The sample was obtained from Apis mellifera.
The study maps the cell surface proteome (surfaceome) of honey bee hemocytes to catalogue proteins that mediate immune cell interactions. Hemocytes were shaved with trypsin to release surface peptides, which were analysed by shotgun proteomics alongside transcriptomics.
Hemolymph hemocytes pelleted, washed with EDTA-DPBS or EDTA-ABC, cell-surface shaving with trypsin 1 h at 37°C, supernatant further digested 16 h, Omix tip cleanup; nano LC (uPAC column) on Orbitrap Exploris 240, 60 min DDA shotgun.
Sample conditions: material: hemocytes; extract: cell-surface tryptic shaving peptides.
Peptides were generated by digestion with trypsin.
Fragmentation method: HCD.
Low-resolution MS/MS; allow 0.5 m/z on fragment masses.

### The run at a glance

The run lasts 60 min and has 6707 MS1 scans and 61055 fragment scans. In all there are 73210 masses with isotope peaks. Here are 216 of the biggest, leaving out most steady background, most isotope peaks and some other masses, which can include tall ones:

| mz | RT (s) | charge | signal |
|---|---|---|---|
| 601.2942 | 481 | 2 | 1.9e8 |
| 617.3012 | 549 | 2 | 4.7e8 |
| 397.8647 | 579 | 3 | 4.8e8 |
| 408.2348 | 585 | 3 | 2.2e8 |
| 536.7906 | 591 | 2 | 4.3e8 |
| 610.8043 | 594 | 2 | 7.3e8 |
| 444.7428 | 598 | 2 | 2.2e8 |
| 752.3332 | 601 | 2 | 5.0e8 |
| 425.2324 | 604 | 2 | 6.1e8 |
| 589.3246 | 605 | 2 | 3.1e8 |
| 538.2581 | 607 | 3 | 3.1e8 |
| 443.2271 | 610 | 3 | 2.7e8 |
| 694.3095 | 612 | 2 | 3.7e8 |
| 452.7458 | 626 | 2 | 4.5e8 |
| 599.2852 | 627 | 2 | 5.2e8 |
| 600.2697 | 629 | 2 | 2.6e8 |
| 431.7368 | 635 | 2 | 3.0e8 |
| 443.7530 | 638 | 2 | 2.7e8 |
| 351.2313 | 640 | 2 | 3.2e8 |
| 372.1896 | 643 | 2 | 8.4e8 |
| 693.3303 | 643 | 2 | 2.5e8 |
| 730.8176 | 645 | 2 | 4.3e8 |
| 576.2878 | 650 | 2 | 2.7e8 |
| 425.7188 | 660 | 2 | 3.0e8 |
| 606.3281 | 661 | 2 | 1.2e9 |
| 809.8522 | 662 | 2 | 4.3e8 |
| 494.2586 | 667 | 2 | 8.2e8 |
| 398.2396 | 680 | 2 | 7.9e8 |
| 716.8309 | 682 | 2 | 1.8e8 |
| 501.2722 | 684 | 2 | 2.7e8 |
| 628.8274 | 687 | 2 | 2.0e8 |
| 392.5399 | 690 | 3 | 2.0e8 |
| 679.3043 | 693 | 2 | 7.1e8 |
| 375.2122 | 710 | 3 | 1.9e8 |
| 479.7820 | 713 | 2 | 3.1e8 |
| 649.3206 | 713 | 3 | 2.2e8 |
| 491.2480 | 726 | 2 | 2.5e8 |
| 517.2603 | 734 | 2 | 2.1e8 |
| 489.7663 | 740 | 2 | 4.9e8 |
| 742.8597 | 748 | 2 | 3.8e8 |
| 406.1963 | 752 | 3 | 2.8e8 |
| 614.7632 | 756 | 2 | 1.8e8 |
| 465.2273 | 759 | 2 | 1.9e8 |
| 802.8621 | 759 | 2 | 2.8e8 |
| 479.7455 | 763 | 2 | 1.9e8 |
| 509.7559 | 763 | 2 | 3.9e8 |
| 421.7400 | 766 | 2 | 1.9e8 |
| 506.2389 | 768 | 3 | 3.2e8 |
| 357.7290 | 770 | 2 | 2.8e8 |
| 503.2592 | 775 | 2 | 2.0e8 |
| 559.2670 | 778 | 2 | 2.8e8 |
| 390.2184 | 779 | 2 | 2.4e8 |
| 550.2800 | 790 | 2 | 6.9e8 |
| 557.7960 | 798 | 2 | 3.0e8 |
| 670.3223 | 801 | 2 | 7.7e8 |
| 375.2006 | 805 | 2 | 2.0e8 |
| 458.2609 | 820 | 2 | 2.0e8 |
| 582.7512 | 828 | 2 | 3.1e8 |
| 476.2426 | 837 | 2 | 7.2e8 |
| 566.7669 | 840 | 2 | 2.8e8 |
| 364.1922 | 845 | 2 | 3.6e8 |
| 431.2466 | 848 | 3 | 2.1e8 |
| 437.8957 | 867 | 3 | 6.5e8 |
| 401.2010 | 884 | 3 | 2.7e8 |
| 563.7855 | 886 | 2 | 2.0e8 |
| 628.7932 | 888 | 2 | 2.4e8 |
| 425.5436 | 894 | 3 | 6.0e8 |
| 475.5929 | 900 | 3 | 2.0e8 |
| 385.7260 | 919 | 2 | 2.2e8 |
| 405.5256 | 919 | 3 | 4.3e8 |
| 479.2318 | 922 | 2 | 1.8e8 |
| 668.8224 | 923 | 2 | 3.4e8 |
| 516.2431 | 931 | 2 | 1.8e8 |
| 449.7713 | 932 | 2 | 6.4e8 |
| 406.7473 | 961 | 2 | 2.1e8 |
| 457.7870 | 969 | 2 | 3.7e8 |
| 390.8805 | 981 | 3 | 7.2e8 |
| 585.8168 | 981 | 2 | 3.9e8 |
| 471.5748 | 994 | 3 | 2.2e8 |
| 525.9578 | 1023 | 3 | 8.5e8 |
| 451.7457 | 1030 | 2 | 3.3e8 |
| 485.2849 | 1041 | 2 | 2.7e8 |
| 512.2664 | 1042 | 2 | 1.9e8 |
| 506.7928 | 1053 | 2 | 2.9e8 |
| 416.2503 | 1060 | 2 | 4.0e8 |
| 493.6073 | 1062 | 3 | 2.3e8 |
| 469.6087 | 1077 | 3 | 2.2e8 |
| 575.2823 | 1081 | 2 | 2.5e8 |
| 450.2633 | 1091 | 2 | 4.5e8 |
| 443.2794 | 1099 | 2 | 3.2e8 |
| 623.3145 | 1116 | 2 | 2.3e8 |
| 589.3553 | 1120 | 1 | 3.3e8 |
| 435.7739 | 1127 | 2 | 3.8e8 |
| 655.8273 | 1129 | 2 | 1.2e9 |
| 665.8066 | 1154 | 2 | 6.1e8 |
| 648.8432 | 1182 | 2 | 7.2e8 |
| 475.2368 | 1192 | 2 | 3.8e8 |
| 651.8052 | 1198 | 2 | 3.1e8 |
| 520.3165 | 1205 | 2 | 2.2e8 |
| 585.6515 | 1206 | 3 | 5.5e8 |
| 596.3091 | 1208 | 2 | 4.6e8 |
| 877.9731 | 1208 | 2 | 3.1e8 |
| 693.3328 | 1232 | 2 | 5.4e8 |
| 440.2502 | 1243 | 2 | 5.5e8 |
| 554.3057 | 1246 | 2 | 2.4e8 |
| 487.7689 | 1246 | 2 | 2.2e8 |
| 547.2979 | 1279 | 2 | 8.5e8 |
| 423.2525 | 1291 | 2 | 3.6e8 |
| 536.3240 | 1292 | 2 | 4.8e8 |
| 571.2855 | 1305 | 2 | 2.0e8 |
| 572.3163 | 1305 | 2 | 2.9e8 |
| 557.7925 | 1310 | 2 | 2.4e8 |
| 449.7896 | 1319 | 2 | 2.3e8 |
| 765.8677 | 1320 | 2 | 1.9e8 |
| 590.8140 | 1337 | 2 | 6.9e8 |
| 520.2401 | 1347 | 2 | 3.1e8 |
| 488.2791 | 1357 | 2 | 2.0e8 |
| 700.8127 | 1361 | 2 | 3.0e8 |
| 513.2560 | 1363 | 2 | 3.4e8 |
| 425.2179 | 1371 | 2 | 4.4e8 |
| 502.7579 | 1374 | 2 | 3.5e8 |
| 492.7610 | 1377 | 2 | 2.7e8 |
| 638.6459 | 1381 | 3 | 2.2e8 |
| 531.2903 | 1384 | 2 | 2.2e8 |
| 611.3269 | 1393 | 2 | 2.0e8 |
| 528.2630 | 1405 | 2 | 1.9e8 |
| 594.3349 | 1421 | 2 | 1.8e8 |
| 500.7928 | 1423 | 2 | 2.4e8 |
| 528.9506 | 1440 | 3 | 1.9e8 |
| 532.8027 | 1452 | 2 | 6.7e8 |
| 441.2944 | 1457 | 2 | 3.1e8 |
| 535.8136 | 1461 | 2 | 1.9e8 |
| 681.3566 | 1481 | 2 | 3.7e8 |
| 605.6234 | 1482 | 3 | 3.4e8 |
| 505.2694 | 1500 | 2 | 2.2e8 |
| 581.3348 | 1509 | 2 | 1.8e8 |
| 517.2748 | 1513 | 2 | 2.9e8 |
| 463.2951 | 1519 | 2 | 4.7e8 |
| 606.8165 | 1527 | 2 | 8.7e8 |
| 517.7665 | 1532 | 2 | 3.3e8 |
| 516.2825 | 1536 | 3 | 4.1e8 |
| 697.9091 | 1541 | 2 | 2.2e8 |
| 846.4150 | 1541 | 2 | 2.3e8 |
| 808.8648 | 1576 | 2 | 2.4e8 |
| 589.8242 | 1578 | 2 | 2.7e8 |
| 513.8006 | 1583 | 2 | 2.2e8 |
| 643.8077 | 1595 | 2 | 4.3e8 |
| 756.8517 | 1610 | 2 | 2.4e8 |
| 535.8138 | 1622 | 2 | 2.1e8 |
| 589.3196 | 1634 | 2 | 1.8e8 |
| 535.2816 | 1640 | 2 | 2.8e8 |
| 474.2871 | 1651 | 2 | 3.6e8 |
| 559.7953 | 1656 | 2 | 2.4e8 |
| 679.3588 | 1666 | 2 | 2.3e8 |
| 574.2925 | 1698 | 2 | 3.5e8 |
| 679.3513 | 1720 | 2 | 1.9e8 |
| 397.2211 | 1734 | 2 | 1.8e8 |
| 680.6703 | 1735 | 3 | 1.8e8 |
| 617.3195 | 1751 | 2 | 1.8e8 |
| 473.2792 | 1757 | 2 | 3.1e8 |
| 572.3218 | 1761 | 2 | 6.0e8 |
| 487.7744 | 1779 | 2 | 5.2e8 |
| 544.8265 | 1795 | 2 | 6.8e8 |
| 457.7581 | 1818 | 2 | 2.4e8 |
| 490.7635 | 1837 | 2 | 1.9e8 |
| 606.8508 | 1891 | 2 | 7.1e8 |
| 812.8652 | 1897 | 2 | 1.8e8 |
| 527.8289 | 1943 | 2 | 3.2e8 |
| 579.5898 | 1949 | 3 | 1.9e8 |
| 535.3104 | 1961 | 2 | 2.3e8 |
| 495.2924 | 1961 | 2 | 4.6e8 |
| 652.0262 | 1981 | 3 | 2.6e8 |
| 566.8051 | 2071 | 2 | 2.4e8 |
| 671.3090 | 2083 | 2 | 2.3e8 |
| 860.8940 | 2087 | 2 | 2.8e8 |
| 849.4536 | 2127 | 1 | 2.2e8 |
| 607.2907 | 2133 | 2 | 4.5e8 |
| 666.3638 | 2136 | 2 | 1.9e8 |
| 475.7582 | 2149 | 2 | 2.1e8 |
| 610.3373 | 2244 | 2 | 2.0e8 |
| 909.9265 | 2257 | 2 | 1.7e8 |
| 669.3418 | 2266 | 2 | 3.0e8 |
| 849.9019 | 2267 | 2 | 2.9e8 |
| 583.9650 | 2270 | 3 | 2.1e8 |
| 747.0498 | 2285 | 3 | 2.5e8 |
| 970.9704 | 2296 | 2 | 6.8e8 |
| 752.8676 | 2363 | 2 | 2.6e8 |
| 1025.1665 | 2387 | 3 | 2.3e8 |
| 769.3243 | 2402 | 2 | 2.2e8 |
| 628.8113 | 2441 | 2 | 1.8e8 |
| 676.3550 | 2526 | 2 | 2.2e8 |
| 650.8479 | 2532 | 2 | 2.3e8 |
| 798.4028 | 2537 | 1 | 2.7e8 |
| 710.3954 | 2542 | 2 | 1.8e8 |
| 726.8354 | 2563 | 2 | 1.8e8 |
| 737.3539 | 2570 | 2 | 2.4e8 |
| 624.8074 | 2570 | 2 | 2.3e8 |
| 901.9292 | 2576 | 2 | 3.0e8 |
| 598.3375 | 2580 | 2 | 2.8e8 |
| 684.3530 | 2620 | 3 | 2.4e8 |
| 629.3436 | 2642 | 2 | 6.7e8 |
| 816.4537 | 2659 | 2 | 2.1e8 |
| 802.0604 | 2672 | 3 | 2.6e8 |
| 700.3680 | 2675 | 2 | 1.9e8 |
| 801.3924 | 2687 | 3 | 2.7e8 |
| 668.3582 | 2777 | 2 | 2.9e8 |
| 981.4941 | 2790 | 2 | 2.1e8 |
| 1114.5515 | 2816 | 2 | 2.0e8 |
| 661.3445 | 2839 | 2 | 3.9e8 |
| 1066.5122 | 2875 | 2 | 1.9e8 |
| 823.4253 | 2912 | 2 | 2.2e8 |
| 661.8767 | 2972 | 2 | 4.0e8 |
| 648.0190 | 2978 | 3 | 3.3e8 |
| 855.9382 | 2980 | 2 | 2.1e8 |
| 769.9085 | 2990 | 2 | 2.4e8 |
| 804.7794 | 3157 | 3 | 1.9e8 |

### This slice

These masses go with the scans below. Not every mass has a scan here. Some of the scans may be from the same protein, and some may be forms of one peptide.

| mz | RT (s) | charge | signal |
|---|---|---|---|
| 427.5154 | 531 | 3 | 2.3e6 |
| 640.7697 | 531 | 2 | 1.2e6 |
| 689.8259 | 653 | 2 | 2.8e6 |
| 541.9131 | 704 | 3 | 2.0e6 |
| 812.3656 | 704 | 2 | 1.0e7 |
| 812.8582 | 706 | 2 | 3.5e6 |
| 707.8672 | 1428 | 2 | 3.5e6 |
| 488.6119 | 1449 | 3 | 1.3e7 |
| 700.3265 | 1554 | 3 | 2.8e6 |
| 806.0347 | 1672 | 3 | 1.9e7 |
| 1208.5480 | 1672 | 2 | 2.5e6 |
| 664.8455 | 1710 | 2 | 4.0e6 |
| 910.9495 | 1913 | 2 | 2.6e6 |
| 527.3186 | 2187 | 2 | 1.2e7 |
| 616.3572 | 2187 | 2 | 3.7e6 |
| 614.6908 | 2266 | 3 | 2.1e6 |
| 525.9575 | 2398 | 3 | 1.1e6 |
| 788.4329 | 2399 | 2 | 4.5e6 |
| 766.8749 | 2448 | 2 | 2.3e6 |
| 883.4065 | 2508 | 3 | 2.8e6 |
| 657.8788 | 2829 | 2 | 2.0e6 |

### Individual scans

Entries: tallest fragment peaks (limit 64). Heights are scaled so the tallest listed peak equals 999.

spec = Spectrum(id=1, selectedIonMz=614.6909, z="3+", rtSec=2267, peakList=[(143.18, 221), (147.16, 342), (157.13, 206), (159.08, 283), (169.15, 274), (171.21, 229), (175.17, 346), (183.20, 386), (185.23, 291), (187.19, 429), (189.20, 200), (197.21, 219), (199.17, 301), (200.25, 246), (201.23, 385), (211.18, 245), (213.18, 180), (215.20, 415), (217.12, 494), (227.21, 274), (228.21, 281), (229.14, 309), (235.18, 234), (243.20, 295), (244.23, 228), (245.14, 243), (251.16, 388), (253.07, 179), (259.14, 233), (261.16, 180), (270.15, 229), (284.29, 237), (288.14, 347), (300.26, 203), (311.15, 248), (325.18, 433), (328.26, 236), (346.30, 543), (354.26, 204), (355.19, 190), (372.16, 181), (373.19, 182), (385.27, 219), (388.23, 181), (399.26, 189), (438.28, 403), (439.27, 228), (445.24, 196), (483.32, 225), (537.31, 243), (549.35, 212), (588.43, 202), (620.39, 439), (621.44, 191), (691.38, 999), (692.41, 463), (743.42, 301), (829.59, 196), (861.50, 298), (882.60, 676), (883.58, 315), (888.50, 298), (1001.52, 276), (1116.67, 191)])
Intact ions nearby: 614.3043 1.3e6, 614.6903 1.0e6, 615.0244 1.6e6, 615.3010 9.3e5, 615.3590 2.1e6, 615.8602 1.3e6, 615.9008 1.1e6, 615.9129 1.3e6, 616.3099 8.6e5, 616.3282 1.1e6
Annotation:
- y1, 147.16
- b4(2+), 211.18
- y3-H2O, 328.26
- y3, 346.30
- y4, 445.24
- b6, 549.35
- b7, 620.39
- b7 iso1, 621.44
- b8, 691.38
- b8 iso1, 692.41
- b10, 861.50
- y8, 882.60
- y8 iso1, 883.58
Best hit: HVSPAGAAVAVPLNIVQAK
Reliability: confident
From: Bifunctional purine biosynthesis protein ATIC (412467, A0A7M7R851)

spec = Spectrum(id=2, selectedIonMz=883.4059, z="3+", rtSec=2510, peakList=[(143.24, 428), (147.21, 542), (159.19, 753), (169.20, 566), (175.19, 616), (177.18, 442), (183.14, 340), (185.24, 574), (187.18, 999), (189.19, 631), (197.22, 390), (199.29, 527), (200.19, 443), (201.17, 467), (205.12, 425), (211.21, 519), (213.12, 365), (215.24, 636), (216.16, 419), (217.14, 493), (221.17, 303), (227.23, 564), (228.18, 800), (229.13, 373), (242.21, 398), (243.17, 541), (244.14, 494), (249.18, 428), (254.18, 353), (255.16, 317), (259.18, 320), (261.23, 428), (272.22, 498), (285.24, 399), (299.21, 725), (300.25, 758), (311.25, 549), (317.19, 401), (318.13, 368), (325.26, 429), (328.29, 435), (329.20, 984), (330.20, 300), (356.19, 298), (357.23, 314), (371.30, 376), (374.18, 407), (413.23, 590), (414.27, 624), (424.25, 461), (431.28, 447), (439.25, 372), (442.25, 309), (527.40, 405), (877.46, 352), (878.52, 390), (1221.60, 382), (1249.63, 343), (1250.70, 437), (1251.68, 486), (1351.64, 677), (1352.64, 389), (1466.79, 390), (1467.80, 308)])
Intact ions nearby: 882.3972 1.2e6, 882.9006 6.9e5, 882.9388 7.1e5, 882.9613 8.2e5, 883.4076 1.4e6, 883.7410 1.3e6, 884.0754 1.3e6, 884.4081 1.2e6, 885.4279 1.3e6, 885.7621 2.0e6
Annotation: none
Best hit: none found

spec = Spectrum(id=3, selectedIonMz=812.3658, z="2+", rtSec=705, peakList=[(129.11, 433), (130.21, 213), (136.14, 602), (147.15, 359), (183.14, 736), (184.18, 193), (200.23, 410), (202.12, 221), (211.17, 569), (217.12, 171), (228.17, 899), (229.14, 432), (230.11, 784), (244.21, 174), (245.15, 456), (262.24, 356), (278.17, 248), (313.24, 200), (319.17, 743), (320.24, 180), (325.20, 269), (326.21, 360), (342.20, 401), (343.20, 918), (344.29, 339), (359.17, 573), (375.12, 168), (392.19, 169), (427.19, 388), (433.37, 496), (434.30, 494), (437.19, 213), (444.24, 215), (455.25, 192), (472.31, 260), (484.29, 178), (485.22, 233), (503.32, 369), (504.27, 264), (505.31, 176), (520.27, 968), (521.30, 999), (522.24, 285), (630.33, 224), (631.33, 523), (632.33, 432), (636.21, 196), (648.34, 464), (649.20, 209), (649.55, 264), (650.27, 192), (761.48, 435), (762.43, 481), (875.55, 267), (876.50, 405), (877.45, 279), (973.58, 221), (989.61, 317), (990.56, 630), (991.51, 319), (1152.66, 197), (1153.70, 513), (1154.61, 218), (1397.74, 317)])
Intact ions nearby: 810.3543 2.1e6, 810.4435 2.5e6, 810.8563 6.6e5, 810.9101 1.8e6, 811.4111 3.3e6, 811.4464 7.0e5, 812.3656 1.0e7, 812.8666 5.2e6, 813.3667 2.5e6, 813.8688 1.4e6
Annotation:
- y1-H2O, 129.11
- Y immonium, 136.14
- y1, 147.15
- a2, 200.23
- b2-NH3, 211.17
- b2, 228.17
- y2-H2O, 244.21
- y2, 262.24
- y3, 319.17
- b3-H2O, 325.20
- b3-NH3, 326.21
- b3, 343.20
- y4, 433.37
- a4, 444.24
- b4-NH3, 455.25
- b4, 472.31
- y5, 520.27
- y6-H2O, 630.33
- y6, 648.34
- y6 iso1, 649.20
- y7, 761.48
- y8, 875.55
- y9, 989.61
- y10, 1152.66
Best hit: LNDEYNNLQSNGDK
Reliability: confident
From: Endoplasmic reticulum transmembrane protein (413613, A0A7M7R6L3)

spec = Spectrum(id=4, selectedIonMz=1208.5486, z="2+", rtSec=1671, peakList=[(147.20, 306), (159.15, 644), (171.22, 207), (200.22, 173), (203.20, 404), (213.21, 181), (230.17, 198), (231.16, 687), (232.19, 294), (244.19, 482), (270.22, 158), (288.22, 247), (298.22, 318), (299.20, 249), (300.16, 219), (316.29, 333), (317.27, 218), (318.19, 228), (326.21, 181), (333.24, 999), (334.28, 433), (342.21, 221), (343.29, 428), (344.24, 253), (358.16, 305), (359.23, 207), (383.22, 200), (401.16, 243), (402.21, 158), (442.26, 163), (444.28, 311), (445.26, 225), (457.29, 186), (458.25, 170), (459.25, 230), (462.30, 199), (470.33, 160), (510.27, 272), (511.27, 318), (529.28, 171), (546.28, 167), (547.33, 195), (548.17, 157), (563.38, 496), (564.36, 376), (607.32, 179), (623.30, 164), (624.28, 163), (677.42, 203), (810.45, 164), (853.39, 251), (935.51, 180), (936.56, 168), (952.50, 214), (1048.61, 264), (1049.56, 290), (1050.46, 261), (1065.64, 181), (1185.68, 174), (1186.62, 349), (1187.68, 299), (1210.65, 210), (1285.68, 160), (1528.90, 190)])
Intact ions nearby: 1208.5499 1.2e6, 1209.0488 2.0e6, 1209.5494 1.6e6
Annotation:
- y1, 147.20
- W immonium, 159.15
- a2, 203.20
- b2-H2O, 213.21
- b2, 231.16
- b3, 318.19
- y2, 333.24
- b4-H2O, 401.16
- y3-H2O, 444.28
- y3, 462.30
- b5-H2O, 529.28
- y4-NH3, 546.28
- b5, 547.33
- y4, 563.38
- y15(2+), 935.51
- y8, 1048.61
- y9, 1185.68
Best hit: TESTQNDLNEVHNEEITEWK
Reliability: probable
From: Endoplasmic reticulum transmembrane protein (413613, A0A7M7R6L3)

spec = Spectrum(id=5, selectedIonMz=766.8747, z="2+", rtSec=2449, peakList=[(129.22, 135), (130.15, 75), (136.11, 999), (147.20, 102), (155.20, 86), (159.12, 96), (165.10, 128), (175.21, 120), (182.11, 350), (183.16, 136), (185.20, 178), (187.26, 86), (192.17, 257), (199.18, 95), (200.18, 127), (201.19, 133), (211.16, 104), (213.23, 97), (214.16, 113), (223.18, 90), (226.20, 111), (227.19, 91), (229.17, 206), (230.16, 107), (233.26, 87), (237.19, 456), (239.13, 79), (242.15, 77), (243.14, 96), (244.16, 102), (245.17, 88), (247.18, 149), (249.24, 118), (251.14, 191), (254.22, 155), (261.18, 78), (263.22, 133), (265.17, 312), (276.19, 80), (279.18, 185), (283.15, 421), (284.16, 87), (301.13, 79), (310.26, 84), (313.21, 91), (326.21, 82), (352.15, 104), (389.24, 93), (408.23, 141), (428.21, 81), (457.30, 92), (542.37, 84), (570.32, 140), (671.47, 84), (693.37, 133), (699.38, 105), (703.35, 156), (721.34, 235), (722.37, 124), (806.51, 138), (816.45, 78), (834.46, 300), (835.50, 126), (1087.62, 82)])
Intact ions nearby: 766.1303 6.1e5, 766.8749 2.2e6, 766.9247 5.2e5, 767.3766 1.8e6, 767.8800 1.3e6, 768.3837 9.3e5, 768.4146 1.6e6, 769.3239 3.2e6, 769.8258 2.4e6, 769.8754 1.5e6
Annotation: none
Best hit: unknown

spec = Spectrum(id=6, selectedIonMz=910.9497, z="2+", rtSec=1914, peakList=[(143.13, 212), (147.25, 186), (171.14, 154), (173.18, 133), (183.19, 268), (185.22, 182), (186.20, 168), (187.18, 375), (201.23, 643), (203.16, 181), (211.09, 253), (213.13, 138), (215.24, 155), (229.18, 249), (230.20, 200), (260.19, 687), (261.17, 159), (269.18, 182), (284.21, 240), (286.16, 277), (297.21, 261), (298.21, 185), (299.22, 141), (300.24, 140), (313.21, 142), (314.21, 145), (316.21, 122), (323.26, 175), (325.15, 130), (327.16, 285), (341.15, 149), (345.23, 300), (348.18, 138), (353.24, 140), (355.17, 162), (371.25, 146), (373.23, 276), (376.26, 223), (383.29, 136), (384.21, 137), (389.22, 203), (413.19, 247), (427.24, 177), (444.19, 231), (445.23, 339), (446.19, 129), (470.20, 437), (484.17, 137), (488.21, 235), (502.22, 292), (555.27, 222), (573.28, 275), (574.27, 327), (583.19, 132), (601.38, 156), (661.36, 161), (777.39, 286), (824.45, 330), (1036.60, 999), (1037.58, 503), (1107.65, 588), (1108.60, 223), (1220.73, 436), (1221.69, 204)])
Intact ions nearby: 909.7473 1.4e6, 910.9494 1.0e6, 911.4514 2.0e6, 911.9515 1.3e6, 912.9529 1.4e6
Annotation:
- y1, 147.25
- a2, 201.23
- b2-H2O, 211.09
- b2, 229.18
- y2, 260.19
- y3-H2O, 313.21
- y3-NH3, 314.21
- b3, 316.21
- b4-H2O, 413.19
- y4-H2O, 427.24
- y4, 445.23
- y4 iso1, 446.19
- b5-H2O or y8(2+), 470.20
- b5, 488.21
- a6, 573.28
- y5, 574.27
- b6-H2O, 583.19
- b6, 601.38
- y6, 661.36
- y7, 824.45
- y9, 1036.60
- y9 iso1, 1037.58
- y10, 1107.65
- y10 iso1, 1108.60
- y11, 1220.73
- y11 iso1, 1221.69
Best hit: EVSDGIIAPDYSENALK
Reliability: confident
From: Bifunctional purine biosynthesis protein ATIC (412467, A0A7M7R851)

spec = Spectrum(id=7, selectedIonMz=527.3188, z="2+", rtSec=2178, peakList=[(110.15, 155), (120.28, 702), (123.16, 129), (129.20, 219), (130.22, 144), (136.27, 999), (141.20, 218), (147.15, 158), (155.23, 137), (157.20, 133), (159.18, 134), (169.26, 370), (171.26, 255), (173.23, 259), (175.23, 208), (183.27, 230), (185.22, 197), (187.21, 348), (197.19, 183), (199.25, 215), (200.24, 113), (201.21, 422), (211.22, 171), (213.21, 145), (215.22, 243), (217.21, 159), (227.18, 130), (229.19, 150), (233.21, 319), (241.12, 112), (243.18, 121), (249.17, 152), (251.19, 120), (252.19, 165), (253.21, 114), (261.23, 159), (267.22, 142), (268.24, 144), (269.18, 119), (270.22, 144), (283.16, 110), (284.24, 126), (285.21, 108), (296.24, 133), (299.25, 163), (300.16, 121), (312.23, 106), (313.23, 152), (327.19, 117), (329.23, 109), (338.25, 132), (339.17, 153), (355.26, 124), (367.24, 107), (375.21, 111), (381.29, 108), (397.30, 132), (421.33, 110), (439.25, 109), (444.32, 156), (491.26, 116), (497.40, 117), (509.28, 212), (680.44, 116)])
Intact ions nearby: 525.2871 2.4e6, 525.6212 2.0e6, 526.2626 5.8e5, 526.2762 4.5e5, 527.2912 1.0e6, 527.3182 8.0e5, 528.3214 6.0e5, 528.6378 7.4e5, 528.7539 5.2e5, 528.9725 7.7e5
Annotation: none
Best hit: unknown

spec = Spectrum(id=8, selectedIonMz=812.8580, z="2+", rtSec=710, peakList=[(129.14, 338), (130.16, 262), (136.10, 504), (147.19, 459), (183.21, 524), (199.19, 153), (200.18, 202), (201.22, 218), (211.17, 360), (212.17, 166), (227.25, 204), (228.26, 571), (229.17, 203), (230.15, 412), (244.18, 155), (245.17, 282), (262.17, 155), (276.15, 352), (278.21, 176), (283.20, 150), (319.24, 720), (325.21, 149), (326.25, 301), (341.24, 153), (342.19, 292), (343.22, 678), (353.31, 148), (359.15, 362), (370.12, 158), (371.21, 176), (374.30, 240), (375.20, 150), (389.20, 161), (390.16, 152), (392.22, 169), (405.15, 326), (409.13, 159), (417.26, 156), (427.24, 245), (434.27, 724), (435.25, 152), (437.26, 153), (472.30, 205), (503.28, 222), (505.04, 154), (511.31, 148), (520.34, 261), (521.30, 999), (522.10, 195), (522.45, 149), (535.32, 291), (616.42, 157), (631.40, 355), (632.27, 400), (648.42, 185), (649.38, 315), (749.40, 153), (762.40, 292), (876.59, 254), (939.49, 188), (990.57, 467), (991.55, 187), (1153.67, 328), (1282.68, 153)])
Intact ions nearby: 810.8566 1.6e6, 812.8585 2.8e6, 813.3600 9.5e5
Relative to scan 3, the neutral mass is about 0.98 Da heavier. Shared peaks include that scan's b2, b3, b4, y1, y2 and y3.
Annotation:
- y1-H2O, 129.14
- Y immonium, 136.10
- y1, 147.19
- a2, 200.18
- b2-NH3, 211.17
- b2, 228.26
- y2-H2O, 244.18
- y2-NH3, 245.17
- y2, 262.17
- y3, 319.24
- b3-H2O, 325.21
- b3-NH3, 326.25
- b3, 343.22
- y4-NH3, 417.26
- y4, 434.27
- y4 iso1, 435.25
- b4, 472.30
- y5-H2O, 503.28
- y5, 521.30
- y6, 649.38
- b6, 749.40
- y7, 762.40
- y8, 876.59
- y9, 990.57
- y9 iso1, 991.55
- y10, 1153.67
- y11, 1282.68
Best hit: LNDEYNNLQSN[Deamidated]GDK
Reliability: confident
From: Endoplasmic reticulum transmembrane protein (413613, A0A7M7R6L3)

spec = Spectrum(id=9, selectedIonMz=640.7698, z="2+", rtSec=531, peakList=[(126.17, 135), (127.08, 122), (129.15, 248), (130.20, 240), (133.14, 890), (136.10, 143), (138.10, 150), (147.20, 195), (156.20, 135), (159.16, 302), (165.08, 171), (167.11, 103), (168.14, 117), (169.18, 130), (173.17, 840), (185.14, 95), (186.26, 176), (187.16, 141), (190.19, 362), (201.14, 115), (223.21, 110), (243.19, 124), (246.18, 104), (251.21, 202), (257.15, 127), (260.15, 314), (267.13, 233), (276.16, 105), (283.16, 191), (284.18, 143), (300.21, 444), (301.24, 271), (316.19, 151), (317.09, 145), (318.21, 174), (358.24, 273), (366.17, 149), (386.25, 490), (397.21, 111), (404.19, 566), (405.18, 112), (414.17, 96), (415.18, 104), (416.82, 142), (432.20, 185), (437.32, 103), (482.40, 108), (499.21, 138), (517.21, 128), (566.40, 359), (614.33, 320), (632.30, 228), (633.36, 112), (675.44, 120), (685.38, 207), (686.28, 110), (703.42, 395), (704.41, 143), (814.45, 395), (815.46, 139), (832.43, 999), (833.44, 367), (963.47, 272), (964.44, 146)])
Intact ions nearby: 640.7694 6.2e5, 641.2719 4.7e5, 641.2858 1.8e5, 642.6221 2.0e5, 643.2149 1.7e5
Annotation:
- y1, 133.14
- y2-NH3, 173.17
- y2, 190.19
- b2, 267.13
- y3-H2O, 300.21
- y3, 318.21
- b3-H2O, 386.25
- b3, 404.19
- b3 iso1, 405.18
- y4-NH3, 432.20
- b4, 517.21
- b5-H2O, 614.33
- b6-H2O, 685.38
- b6-H2O iso1, 686.28
- b6, 703.42
- b6 iso1, 704.41
- b7-H2O, 814.45
- b7-H2O iso1, 815.46
- b7, 832.43
- b7 iso1, 833.44
- b8, 963.47
- b8 iso1, 964.44
Best hit: EHHLDAEMQGN
Reliability: confident
From: Endoplasmic reticulum transmembrane protein (413613, A0A7M7R6L3)

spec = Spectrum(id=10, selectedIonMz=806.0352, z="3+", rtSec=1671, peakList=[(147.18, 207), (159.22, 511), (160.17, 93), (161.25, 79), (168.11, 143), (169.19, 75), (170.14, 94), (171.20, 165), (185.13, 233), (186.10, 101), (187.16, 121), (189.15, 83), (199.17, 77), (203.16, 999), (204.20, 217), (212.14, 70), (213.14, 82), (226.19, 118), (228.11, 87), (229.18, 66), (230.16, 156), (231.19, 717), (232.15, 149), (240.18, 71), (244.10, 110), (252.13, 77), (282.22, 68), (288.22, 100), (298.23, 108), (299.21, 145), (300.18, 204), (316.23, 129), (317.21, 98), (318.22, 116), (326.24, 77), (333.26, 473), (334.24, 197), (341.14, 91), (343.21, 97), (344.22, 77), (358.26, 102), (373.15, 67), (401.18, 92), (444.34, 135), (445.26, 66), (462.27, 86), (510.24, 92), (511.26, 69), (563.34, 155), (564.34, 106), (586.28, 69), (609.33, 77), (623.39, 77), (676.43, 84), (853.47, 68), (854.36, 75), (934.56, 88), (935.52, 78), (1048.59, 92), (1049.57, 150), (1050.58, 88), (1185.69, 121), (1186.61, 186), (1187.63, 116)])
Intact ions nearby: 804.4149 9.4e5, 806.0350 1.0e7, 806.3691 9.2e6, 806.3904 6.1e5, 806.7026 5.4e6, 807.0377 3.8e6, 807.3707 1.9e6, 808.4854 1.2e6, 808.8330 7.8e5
Same neutral mass as scan 4, at another charge and at about the same time. Recurring here: scan 4's b2, b3, y1, y2, y3, y4, y8 and y9.
Annotation:
- y1, 147.18
- W immonium, 159.22
- a2, 203.16
- b2-H2O, 213.14
- b2, 231.19
- y4(2+), 282.22
- b3-H2O, 300.18
- y2-NH3, 316.23
- b3, 318.22
- y2, 333.26
- b4-H2O, 401.18
- y3-H2O, 444.34
- y3, 462.27
- y12(3+), 510.24
- y4, 563.34
- y14(3+), 586.28
- y5, 676.43
- y7, 934.56
- y8, 1048.59
- y9, 1185.69
Best hit: TESTQNDLNEVHNEEITEWK
Reliability: confident
From: Endoplasmic reticulum transmembrane protein (413613, A0A7M7R6L3)

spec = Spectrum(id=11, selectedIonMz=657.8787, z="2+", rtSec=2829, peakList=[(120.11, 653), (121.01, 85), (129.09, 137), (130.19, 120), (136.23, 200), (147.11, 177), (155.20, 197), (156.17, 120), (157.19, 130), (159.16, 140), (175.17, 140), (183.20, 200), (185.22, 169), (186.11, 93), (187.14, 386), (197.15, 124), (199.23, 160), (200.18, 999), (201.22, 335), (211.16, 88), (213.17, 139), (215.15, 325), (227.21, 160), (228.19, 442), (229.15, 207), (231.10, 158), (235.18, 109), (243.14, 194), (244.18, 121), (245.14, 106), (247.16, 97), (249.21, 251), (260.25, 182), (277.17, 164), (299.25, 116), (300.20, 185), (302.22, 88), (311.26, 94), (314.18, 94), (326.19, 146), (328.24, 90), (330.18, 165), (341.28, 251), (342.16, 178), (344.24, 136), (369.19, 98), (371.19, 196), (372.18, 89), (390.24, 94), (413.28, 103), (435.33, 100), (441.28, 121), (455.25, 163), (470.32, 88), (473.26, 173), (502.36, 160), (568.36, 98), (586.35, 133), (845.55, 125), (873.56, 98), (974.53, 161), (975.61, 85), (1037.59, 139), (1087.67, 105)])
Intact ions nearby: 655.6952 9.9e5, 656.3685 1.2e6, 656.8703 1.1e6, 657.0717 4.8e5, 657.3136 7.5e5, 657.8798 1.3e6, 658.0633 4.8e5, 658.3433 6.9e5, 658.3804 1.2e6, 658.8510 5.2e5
Annotation:
- y1, 147.11
- a2, 200.18
- b2-NH3, 211.16
- b2, 228.19
- y2, 260.25
- b3, 341.28
- b4, 470.32
- y4, 502.36
- y7, 845.55
- y8, 974.53
- y8 iso1, 975.61
- b9-H2O, 1037.59
- y9, 1087.67
Best hit: NLIELTELEIK
Reliability: confident
From: Sorting nexin (LOC727452, A0A7M7ML34)

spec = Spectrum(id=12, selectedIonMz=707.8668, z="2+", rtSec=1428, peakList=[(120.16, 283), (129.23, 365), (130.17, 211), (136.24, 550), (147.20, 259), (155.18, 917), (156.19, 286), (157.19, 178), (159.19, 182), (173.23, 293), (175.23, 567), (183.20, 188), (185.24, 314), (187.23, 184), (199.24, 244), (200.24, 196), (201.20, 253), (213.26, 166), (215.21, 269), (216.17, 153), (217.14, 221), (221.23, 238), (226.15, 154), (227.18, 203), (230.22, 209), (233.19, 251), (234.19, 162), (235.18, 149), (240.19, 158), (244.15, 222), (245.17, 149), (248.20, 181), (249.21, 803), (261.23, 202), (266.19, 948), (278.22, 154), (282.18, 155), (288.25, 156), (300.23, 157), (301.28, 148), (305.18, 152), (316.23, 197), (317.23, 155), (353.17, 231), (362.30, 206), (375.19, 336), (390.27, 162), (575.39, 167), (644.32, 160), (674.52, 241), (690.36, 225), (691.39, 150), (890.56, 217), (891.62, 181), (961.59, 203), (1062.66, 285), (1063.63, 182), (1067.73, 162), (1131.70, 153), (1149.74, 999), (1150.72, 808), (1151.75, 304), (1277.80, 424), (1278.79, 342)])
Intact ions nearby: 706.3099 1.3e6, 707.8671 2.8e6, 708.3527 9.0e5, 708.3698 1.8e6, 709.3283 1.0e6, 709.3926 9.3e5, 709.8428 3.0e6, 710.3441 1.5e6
Annotation:
- y1, 175.23
- b2-H2O, 248.20
- b2-NH3, 249.21
- b2, 266.19
- y2, 288.25
- b3, 353.17
- y5, 575.39
- y6, 674.52
- y8, 890.56
- y9, 961.59
- y10, 1062.66
- y10 iso1, 1063.63
- y11-H2O, 1131.70
- y11, 1149.74
- y11 iso1, 1150.72
- y12, 1277.80
- y12 iso1, 1278.79
Best hit: HQSTASEVSSLLR
Reliability: confident
From: Ubiquitin-conjugating enzyme E2 J2 (413253, A0A7M7R9G7)

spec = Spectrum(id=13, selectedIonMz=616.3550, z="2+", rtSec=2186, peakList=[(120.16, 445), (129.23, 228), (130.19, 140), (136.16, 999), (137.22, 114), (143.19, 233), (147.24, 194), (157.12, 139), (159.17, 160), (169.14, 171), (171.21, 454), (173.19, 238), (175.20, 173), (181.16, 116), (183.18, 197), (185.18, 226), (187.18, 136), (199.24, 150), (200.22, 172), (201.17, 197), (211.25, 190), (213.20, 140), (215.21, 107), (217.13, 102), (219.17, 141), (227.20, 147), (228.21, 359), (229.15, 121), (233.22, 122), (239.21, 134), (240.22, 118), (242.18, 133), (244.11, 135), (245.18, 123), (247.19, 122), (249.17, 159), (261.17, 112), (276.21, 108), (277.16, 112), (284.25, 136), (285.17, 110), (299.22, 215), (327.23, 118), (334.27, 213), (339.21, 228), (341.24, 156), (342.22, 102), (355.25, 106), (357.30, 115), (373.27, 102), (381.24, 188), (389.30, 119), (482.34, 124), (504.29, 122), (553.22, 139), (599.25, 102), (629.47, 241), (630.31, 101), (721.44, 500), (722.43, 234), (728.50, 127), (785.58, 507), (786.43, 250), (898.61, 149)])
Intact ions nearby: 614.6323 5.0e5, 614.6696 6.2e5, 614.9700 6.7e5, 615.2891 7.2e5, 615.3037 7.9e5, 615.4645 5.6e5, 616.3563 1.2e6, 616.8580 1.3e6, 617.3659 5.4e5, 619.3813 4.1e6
Annotation:
- F immonium, 120.16
- y1-H2O, 129.23
- a2, 143.19
- y1, 147.24
- b2, 171.21
- y2-H2O, 276.21
- b3, 284.25
- y3 or b4-NH3, 381.24
- y4, 482.34
- y5, 553.22
- y7, 721.44
- y7 iso1, 722.43
Best hit: VALNLPAATSFK
Reliability: confident
From: Bifunctional purine biosynthesis protein ATIC (412467, A0A7M7R851)

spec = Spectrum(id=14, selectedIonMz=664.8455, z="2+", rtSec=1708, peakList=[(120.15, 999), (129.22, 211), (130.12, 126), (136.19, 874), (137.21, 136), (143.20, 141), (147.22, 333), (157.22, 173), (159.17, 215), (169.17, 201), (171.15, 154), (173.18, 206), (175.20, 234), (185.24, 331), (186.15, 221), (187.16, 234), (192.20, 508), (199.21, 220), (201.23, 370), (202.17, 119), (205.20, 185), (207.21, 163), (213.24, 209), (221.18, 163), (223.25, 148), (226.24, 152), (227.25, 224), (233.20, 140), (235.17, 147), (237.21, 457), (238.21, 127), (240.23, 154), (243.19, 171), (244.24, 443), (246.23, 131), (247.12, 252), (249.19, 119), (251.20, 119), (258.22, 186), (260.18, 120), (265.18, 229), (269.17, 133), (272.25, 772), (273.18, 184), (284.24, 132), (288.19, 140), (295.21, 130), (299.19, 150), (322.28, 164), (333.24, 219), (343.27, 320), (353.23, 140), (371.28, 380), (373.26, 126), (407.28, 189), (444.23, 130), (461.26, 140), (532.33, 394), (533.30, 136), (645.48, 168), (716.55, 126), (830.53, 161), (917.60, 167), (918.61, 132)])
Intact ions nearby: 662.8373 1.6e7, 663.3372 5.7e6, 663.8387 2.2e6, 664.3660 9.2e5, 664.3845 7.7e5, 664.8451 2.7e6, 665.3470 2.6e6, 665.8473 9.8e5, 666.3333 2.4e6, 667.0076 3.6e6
Annotation:
- F immonium, 120.15
- y1-H2O, 129.22
- y1, 147.22
- a2, 237.21
- y2, 246.23
- b2-H2O, 247.12
- b2, 265.18
- y3, 333.24
- y4, 461.26
- y5, 532.33
- y5 iso1, 533.30
- y6, 645.48
- y7, 716.55
- y8, 830.53
- y9, 917.60
Best hit: YTFSNAIAQSVK
Reliability: confident
From: Glutathione synthetase (LOC412610, A0A7M7MLX9)

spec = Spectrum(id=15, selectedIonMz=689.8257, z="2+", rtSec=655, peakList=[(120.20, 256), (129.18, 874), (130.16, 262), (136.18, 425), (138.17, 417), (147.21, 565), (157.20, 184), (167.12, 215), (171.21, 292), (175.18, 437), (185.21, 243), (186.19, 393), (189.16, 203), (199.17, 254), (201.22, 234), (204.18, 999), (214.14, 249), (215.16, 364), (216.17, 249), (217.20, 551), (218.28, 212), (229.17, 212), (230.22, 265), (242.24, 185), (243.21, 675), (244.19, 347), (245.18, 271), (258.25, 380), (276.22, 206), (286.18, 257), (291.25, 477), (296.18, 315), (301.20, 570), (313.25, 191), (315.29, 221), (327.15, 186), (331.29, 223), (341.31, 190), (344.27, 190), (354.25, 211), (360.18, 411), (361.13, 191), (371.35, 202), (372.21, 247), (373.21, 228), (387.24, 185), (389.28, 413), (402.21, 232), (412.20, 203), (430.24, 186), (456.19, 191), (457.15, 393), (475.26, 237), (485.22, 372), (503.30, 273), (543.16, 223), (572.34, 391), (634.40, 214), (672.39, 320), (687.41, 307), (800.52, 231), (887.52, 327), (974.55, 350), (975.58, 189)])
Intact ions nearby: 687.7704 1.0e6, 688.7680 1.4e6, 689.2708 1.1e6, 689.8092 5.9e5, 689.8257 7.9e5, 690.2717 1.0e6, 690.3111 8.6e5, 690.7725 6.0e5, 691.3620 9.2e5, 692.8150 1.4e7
Annotation:
- y1-H2O, 157.20
- y1, 175.18
- a2, 189.16
- b2-H2O, 199.17
- b2, 217.20
- a3, 276.22
- b3-H2O, 286.18
- y6(2+), 344.27
- y3-NH3, 354.25
- y3, 371.35
- b4-H2O, 387.24
- y5, 572.34
- y6, 687.41
- y7, 800.52
- y8, 887.52
- y9, 974.55
- y9 iso1, 975.58
Best hit: TDSTSSIDNSPVR
Reliability: confident
From: dynamin GTPase (411472, A0A7M7GYX9)

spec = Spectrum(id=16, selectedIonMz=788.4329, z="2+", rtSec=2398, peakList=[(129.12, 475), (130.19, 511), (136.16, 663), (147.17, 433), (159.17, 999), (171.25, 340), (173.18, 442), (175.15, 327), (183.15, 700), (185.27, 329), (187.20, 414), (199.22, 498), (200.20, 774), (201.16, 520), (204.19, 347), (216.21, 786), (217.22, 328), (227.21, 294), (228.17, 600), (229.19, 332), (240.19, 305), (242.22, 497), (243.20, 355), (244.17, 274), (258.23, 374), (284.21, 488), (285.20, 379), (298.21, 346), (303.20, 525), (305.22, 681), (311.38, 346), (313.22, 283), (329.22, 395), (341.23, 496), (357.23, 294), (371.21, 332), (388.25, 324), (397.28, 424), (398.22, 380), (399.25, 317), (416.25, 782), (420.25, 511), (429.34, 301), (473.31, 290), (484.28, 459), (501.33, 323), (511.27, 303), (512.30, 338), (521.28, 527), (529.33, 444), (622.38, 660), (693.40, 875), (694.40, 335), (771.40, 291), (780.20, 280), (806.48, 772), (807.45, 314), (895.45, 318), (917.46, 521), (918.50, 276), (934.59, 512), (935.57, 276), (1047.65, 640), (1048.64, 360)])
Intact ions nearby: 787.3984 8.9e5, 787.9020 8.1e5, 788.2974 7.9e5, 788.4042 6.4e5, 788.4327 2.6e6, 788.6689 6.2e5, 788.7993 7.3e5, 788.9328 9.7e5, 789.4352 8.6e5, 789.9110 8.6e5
Annotation:
- y1-H2O, 129.12
- y1, 147.17
- a2, 173.18
- b2-H2O, 183.15
- y2, 204.19
- b3-H2O, 284.21
- y3, 305.22
- b4, 416.25
- y4, 420.25
- b5-NH3, 512.30
- y5, 521.28
- b5, 529.33
- y6, 622.38
- y7, 693.40
- y7 iso1, 694.40
- prec-NH3(2+), 780.20
- y8, 806.48
- y8 iso1, 807.45
- y9, 934.59
- y9 iso1, 935.57
- y10, 1047.65
- y10 iso1, 1048.64
Best hit: ISTNLLQLATTDTGK
Reliability: confident
From: Sorting nexin (LOC727452, A0A7M7ML34)

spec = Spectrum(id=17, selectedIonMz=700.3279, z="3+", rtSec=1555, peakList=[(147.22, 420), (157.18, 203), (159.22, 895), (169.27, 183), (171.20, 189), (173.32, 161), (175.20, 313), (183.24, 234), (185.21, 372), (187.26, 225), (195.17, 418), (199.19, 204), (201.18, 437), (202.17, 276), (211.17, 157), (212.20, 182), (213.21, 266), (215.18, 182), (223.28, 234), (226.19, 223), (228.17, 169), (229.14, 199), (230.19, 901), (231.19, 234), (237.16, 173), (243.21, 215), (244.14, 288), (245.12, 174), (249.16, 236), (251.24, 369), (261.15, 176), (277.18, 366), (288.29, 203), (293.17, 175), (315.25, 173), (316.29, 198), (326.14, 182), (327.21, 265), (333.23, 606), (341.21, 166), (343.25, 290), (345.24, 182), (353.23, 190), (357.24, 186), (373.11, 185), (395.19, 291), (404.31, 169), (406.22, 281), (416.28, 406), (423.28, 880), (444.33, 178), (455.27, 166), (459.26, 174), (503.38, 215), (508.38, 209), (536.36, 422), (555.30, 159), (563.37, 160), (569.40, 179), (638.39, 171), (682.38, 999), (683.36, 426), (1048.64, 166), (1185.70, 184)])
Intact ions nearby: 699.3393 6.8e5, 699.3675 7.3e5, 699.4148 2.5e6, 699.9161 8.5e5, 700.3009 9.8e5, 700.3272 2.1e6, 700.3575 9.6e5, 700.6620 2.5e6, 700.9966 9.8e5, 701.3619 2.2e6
Compared with scan 4, this peptide measures about 317.12 Da lighter. Shared peaks include that scan's y1, y2, y4, y8 and y9. Moved by the same mass: that scan's b5 to 230.19 (b2 here).
Annotation:
- y1, 147.22
- W immonium, 159.22
- b2-H2O, 212.20
- b2-NH3, 213.21
- b2, 230.19
- y2-H2O, 315.25
- a3 or y2-NH3, 316.29
- b3-H2O, 326.14
- b3-NH3, 327.21
- y2, 333.23
- y3-H2O, 444.33
- b4, 459.26
- b5-NH3, 555.30
- y4, 563.37
- y8, 1048.64
- y9, 1185.70
Best hit: TQNDLNEVHNEEITEWK
Reliability: confident
From: Endoplasmic reticulum transmembrane protein (413613, A0A7M7R6L3)

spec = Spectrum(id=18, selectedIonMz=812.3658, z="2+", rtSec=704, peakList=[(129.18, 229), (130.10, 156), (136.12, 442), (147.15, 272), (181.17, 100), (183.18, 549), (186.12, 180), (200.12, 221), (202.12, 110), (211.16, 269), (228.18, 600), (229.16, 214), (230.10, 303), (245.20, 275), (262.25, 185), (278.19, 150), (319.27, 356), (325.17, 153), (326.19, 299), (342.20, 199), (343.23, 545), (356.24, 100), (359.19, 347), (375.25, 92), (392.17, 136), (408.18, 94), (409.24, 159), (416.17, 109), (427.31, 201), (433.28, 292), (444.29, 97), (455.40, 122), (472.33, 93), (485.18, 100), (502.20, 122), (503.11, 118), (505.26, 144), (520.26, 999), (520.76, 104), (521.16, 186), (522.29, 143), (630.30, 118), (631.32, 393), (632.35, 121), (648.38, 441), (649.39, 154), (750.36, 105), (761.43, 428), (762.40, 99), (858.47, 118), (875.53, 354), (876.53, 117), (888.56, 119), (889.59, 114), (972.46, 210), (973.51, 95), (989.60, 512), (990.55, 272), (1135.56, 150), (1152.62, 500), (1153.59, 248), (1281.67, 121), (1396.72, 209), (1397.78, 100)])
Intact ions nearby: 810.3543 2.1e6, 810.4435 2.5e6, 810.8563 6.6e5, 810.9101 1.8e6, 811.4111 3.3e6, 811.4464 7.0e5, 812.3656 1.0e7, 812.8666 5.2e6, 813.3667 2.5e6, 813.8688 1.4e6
The same precursor as scan 3 and at about the same time. The peaks in common include scan 3's y3, y4, y5, y6, y7, y8, y9 and y10.
Annotation:
- y1-H2O, 129.18
- Y immonium, 136.12
- y1, 147.15
- a2, 200.12
- b2-NH3, 211.16
- b2, 228.18
- y2-NH3, 245.20
- y2, 262.25
- y3, 319.27
- b3-H2O, 325.17
- b3-NH3, 326.19
- b3, 343.23
- y4-NH3, 416.17
- y4, 433.28
- a4, 444.29
- b4, 472.33
- y5, 520.26
- y6-H2O, 630.30
- y6-NH3, 631.32
- y6-NH3 iso1, 632.35
- y6, 648.38
- y6 iso1, 649.39
- y7, 761.43
- y7 iso1, 762.40
- y8-NH3, 858.47
- y8, 875.53
- y8 iso1, 876.53
- y9, 989.60
- y9 iso1, 990.55
- y10-NH3, 1135.56
- y10, 1152.62
- y10 iso1, 1153.59
- y11, 1281.67
- y12, 1396.72
- y12 iso1, 1397.78
Best hit: LNDEYNNLQSNGDK
Reliability: confident
From: Endoplasmic reticulum transmembrane protein (413613, A0A7M7R6L3)

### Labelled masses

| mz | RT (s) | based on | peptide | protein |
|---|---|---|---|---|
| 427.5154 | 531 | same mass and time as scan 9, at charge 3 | EHHLDAEMQGN | Endoplasmic reticulum transmembrane protein (A0A7M7R6L3) |
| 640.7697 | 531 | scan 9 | EHHLDAEMQGN | Endoplasmic reticulum transmembrane protein (A0A7M7R6L3) |
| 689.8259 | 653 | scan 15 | TDSTSSIDNSPVR | dynamin GTPase (A0A7M7GYX9) |
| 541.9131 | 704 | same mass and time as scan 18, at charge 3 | LNDEYNNLQSNGDK | Endoplasmic reticulum transmembrane protein (A0A7M7R6L3) |
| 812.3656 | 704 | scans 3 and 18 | LNDEYNNLQSNGDK | Endoplasmic reticulum transmembrane protein (A0A7M7R6L3) |
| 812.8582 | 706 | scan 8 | LNDEYNNLQSN[Deamidated]GDK | Endoplasmic reticulum transmembrane protein (A0A7M7R6L3) |
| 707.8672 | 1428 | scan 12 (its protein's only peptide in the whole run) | HQSTASEVSSLLR | Ubiquitin-conjugating enzyme E2 J2 (A0A7M7R9G7) (rests on one peptide) |
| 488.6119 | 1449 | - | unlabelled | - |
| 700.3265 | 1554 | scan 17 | TQNDLNEVHNEEITEWK | Endoplasmic reticulum transmembrane protein (A0A7M7R6L3) |
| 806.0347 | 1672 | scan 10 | TESTQNDLNEVHNEEITEWK | Endoplasmic reticulum transmembrane protein (A0A7M7R6L3) |
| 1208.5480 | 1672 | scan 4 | TESTQNDLNEVHNEEITEWK | Endoplasmic reticulum transmembrane protein (A0A7M7R6L3) |
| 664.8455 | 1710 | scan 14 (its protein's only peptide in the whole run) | YTFSNAIAQSVK | Glutathione synthetase (A0A7M7MLX9) (rests on one peptide) |
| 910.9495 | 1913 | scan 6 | EVSDGIIAPDYSENALK | Bifunctional purine biosynthesis protein ATIC (A0A7M7R851) |
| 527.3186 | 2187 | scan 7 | unlabelled | - |
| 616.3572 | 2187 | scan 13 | VALNLPAATSFK | Bifunctional purine biosynthesis protein ATIC (A0A7M7R851) |
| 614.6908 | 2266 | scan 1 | HVSPAGAAVAVPLNIVQAK | Bifunctional purine biosynthesis protein ATIC (A0A7M7R851) |
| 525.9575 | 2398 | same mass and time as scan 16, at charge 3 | ISTNLLQLATTDTGK | Sorting nexin (A0A7M7ML34) |
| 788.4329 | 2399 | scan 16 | ISTNLLQLATTDTGK | Sorting nexin (A0A7M7ML34) |
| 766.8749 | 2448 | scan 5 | unlabelled | - |
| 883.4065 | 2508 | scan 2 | unlabelled | - |
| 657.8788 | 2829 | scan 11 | NLIELTELEIK | Sorting nexin (A0A7M7ML34) |

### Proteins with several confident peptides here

- Scans 1, 6 and 13: 3 peptides of Bifunctional purine biosynthesis protein ATIC (412467, A0A7M7R851). These scans cover residues 255-285 and 336-352 of its 593 residues.
- Scans 3, 4, 8, 9, 10, 17 and 18: 4 peptides of Endoplasmic reticulum transmembrane protein (413613, A0A7M7R6L3). These scans cover residues 81-91, 153-172 and 213-226 of its 229 residues.
- Scans 11 and 16: 2 peptides of Sorting nexin (LOC727452, A0A7M7ML34). These scans cover residues 251-265 and 385-395 of its 414 residues.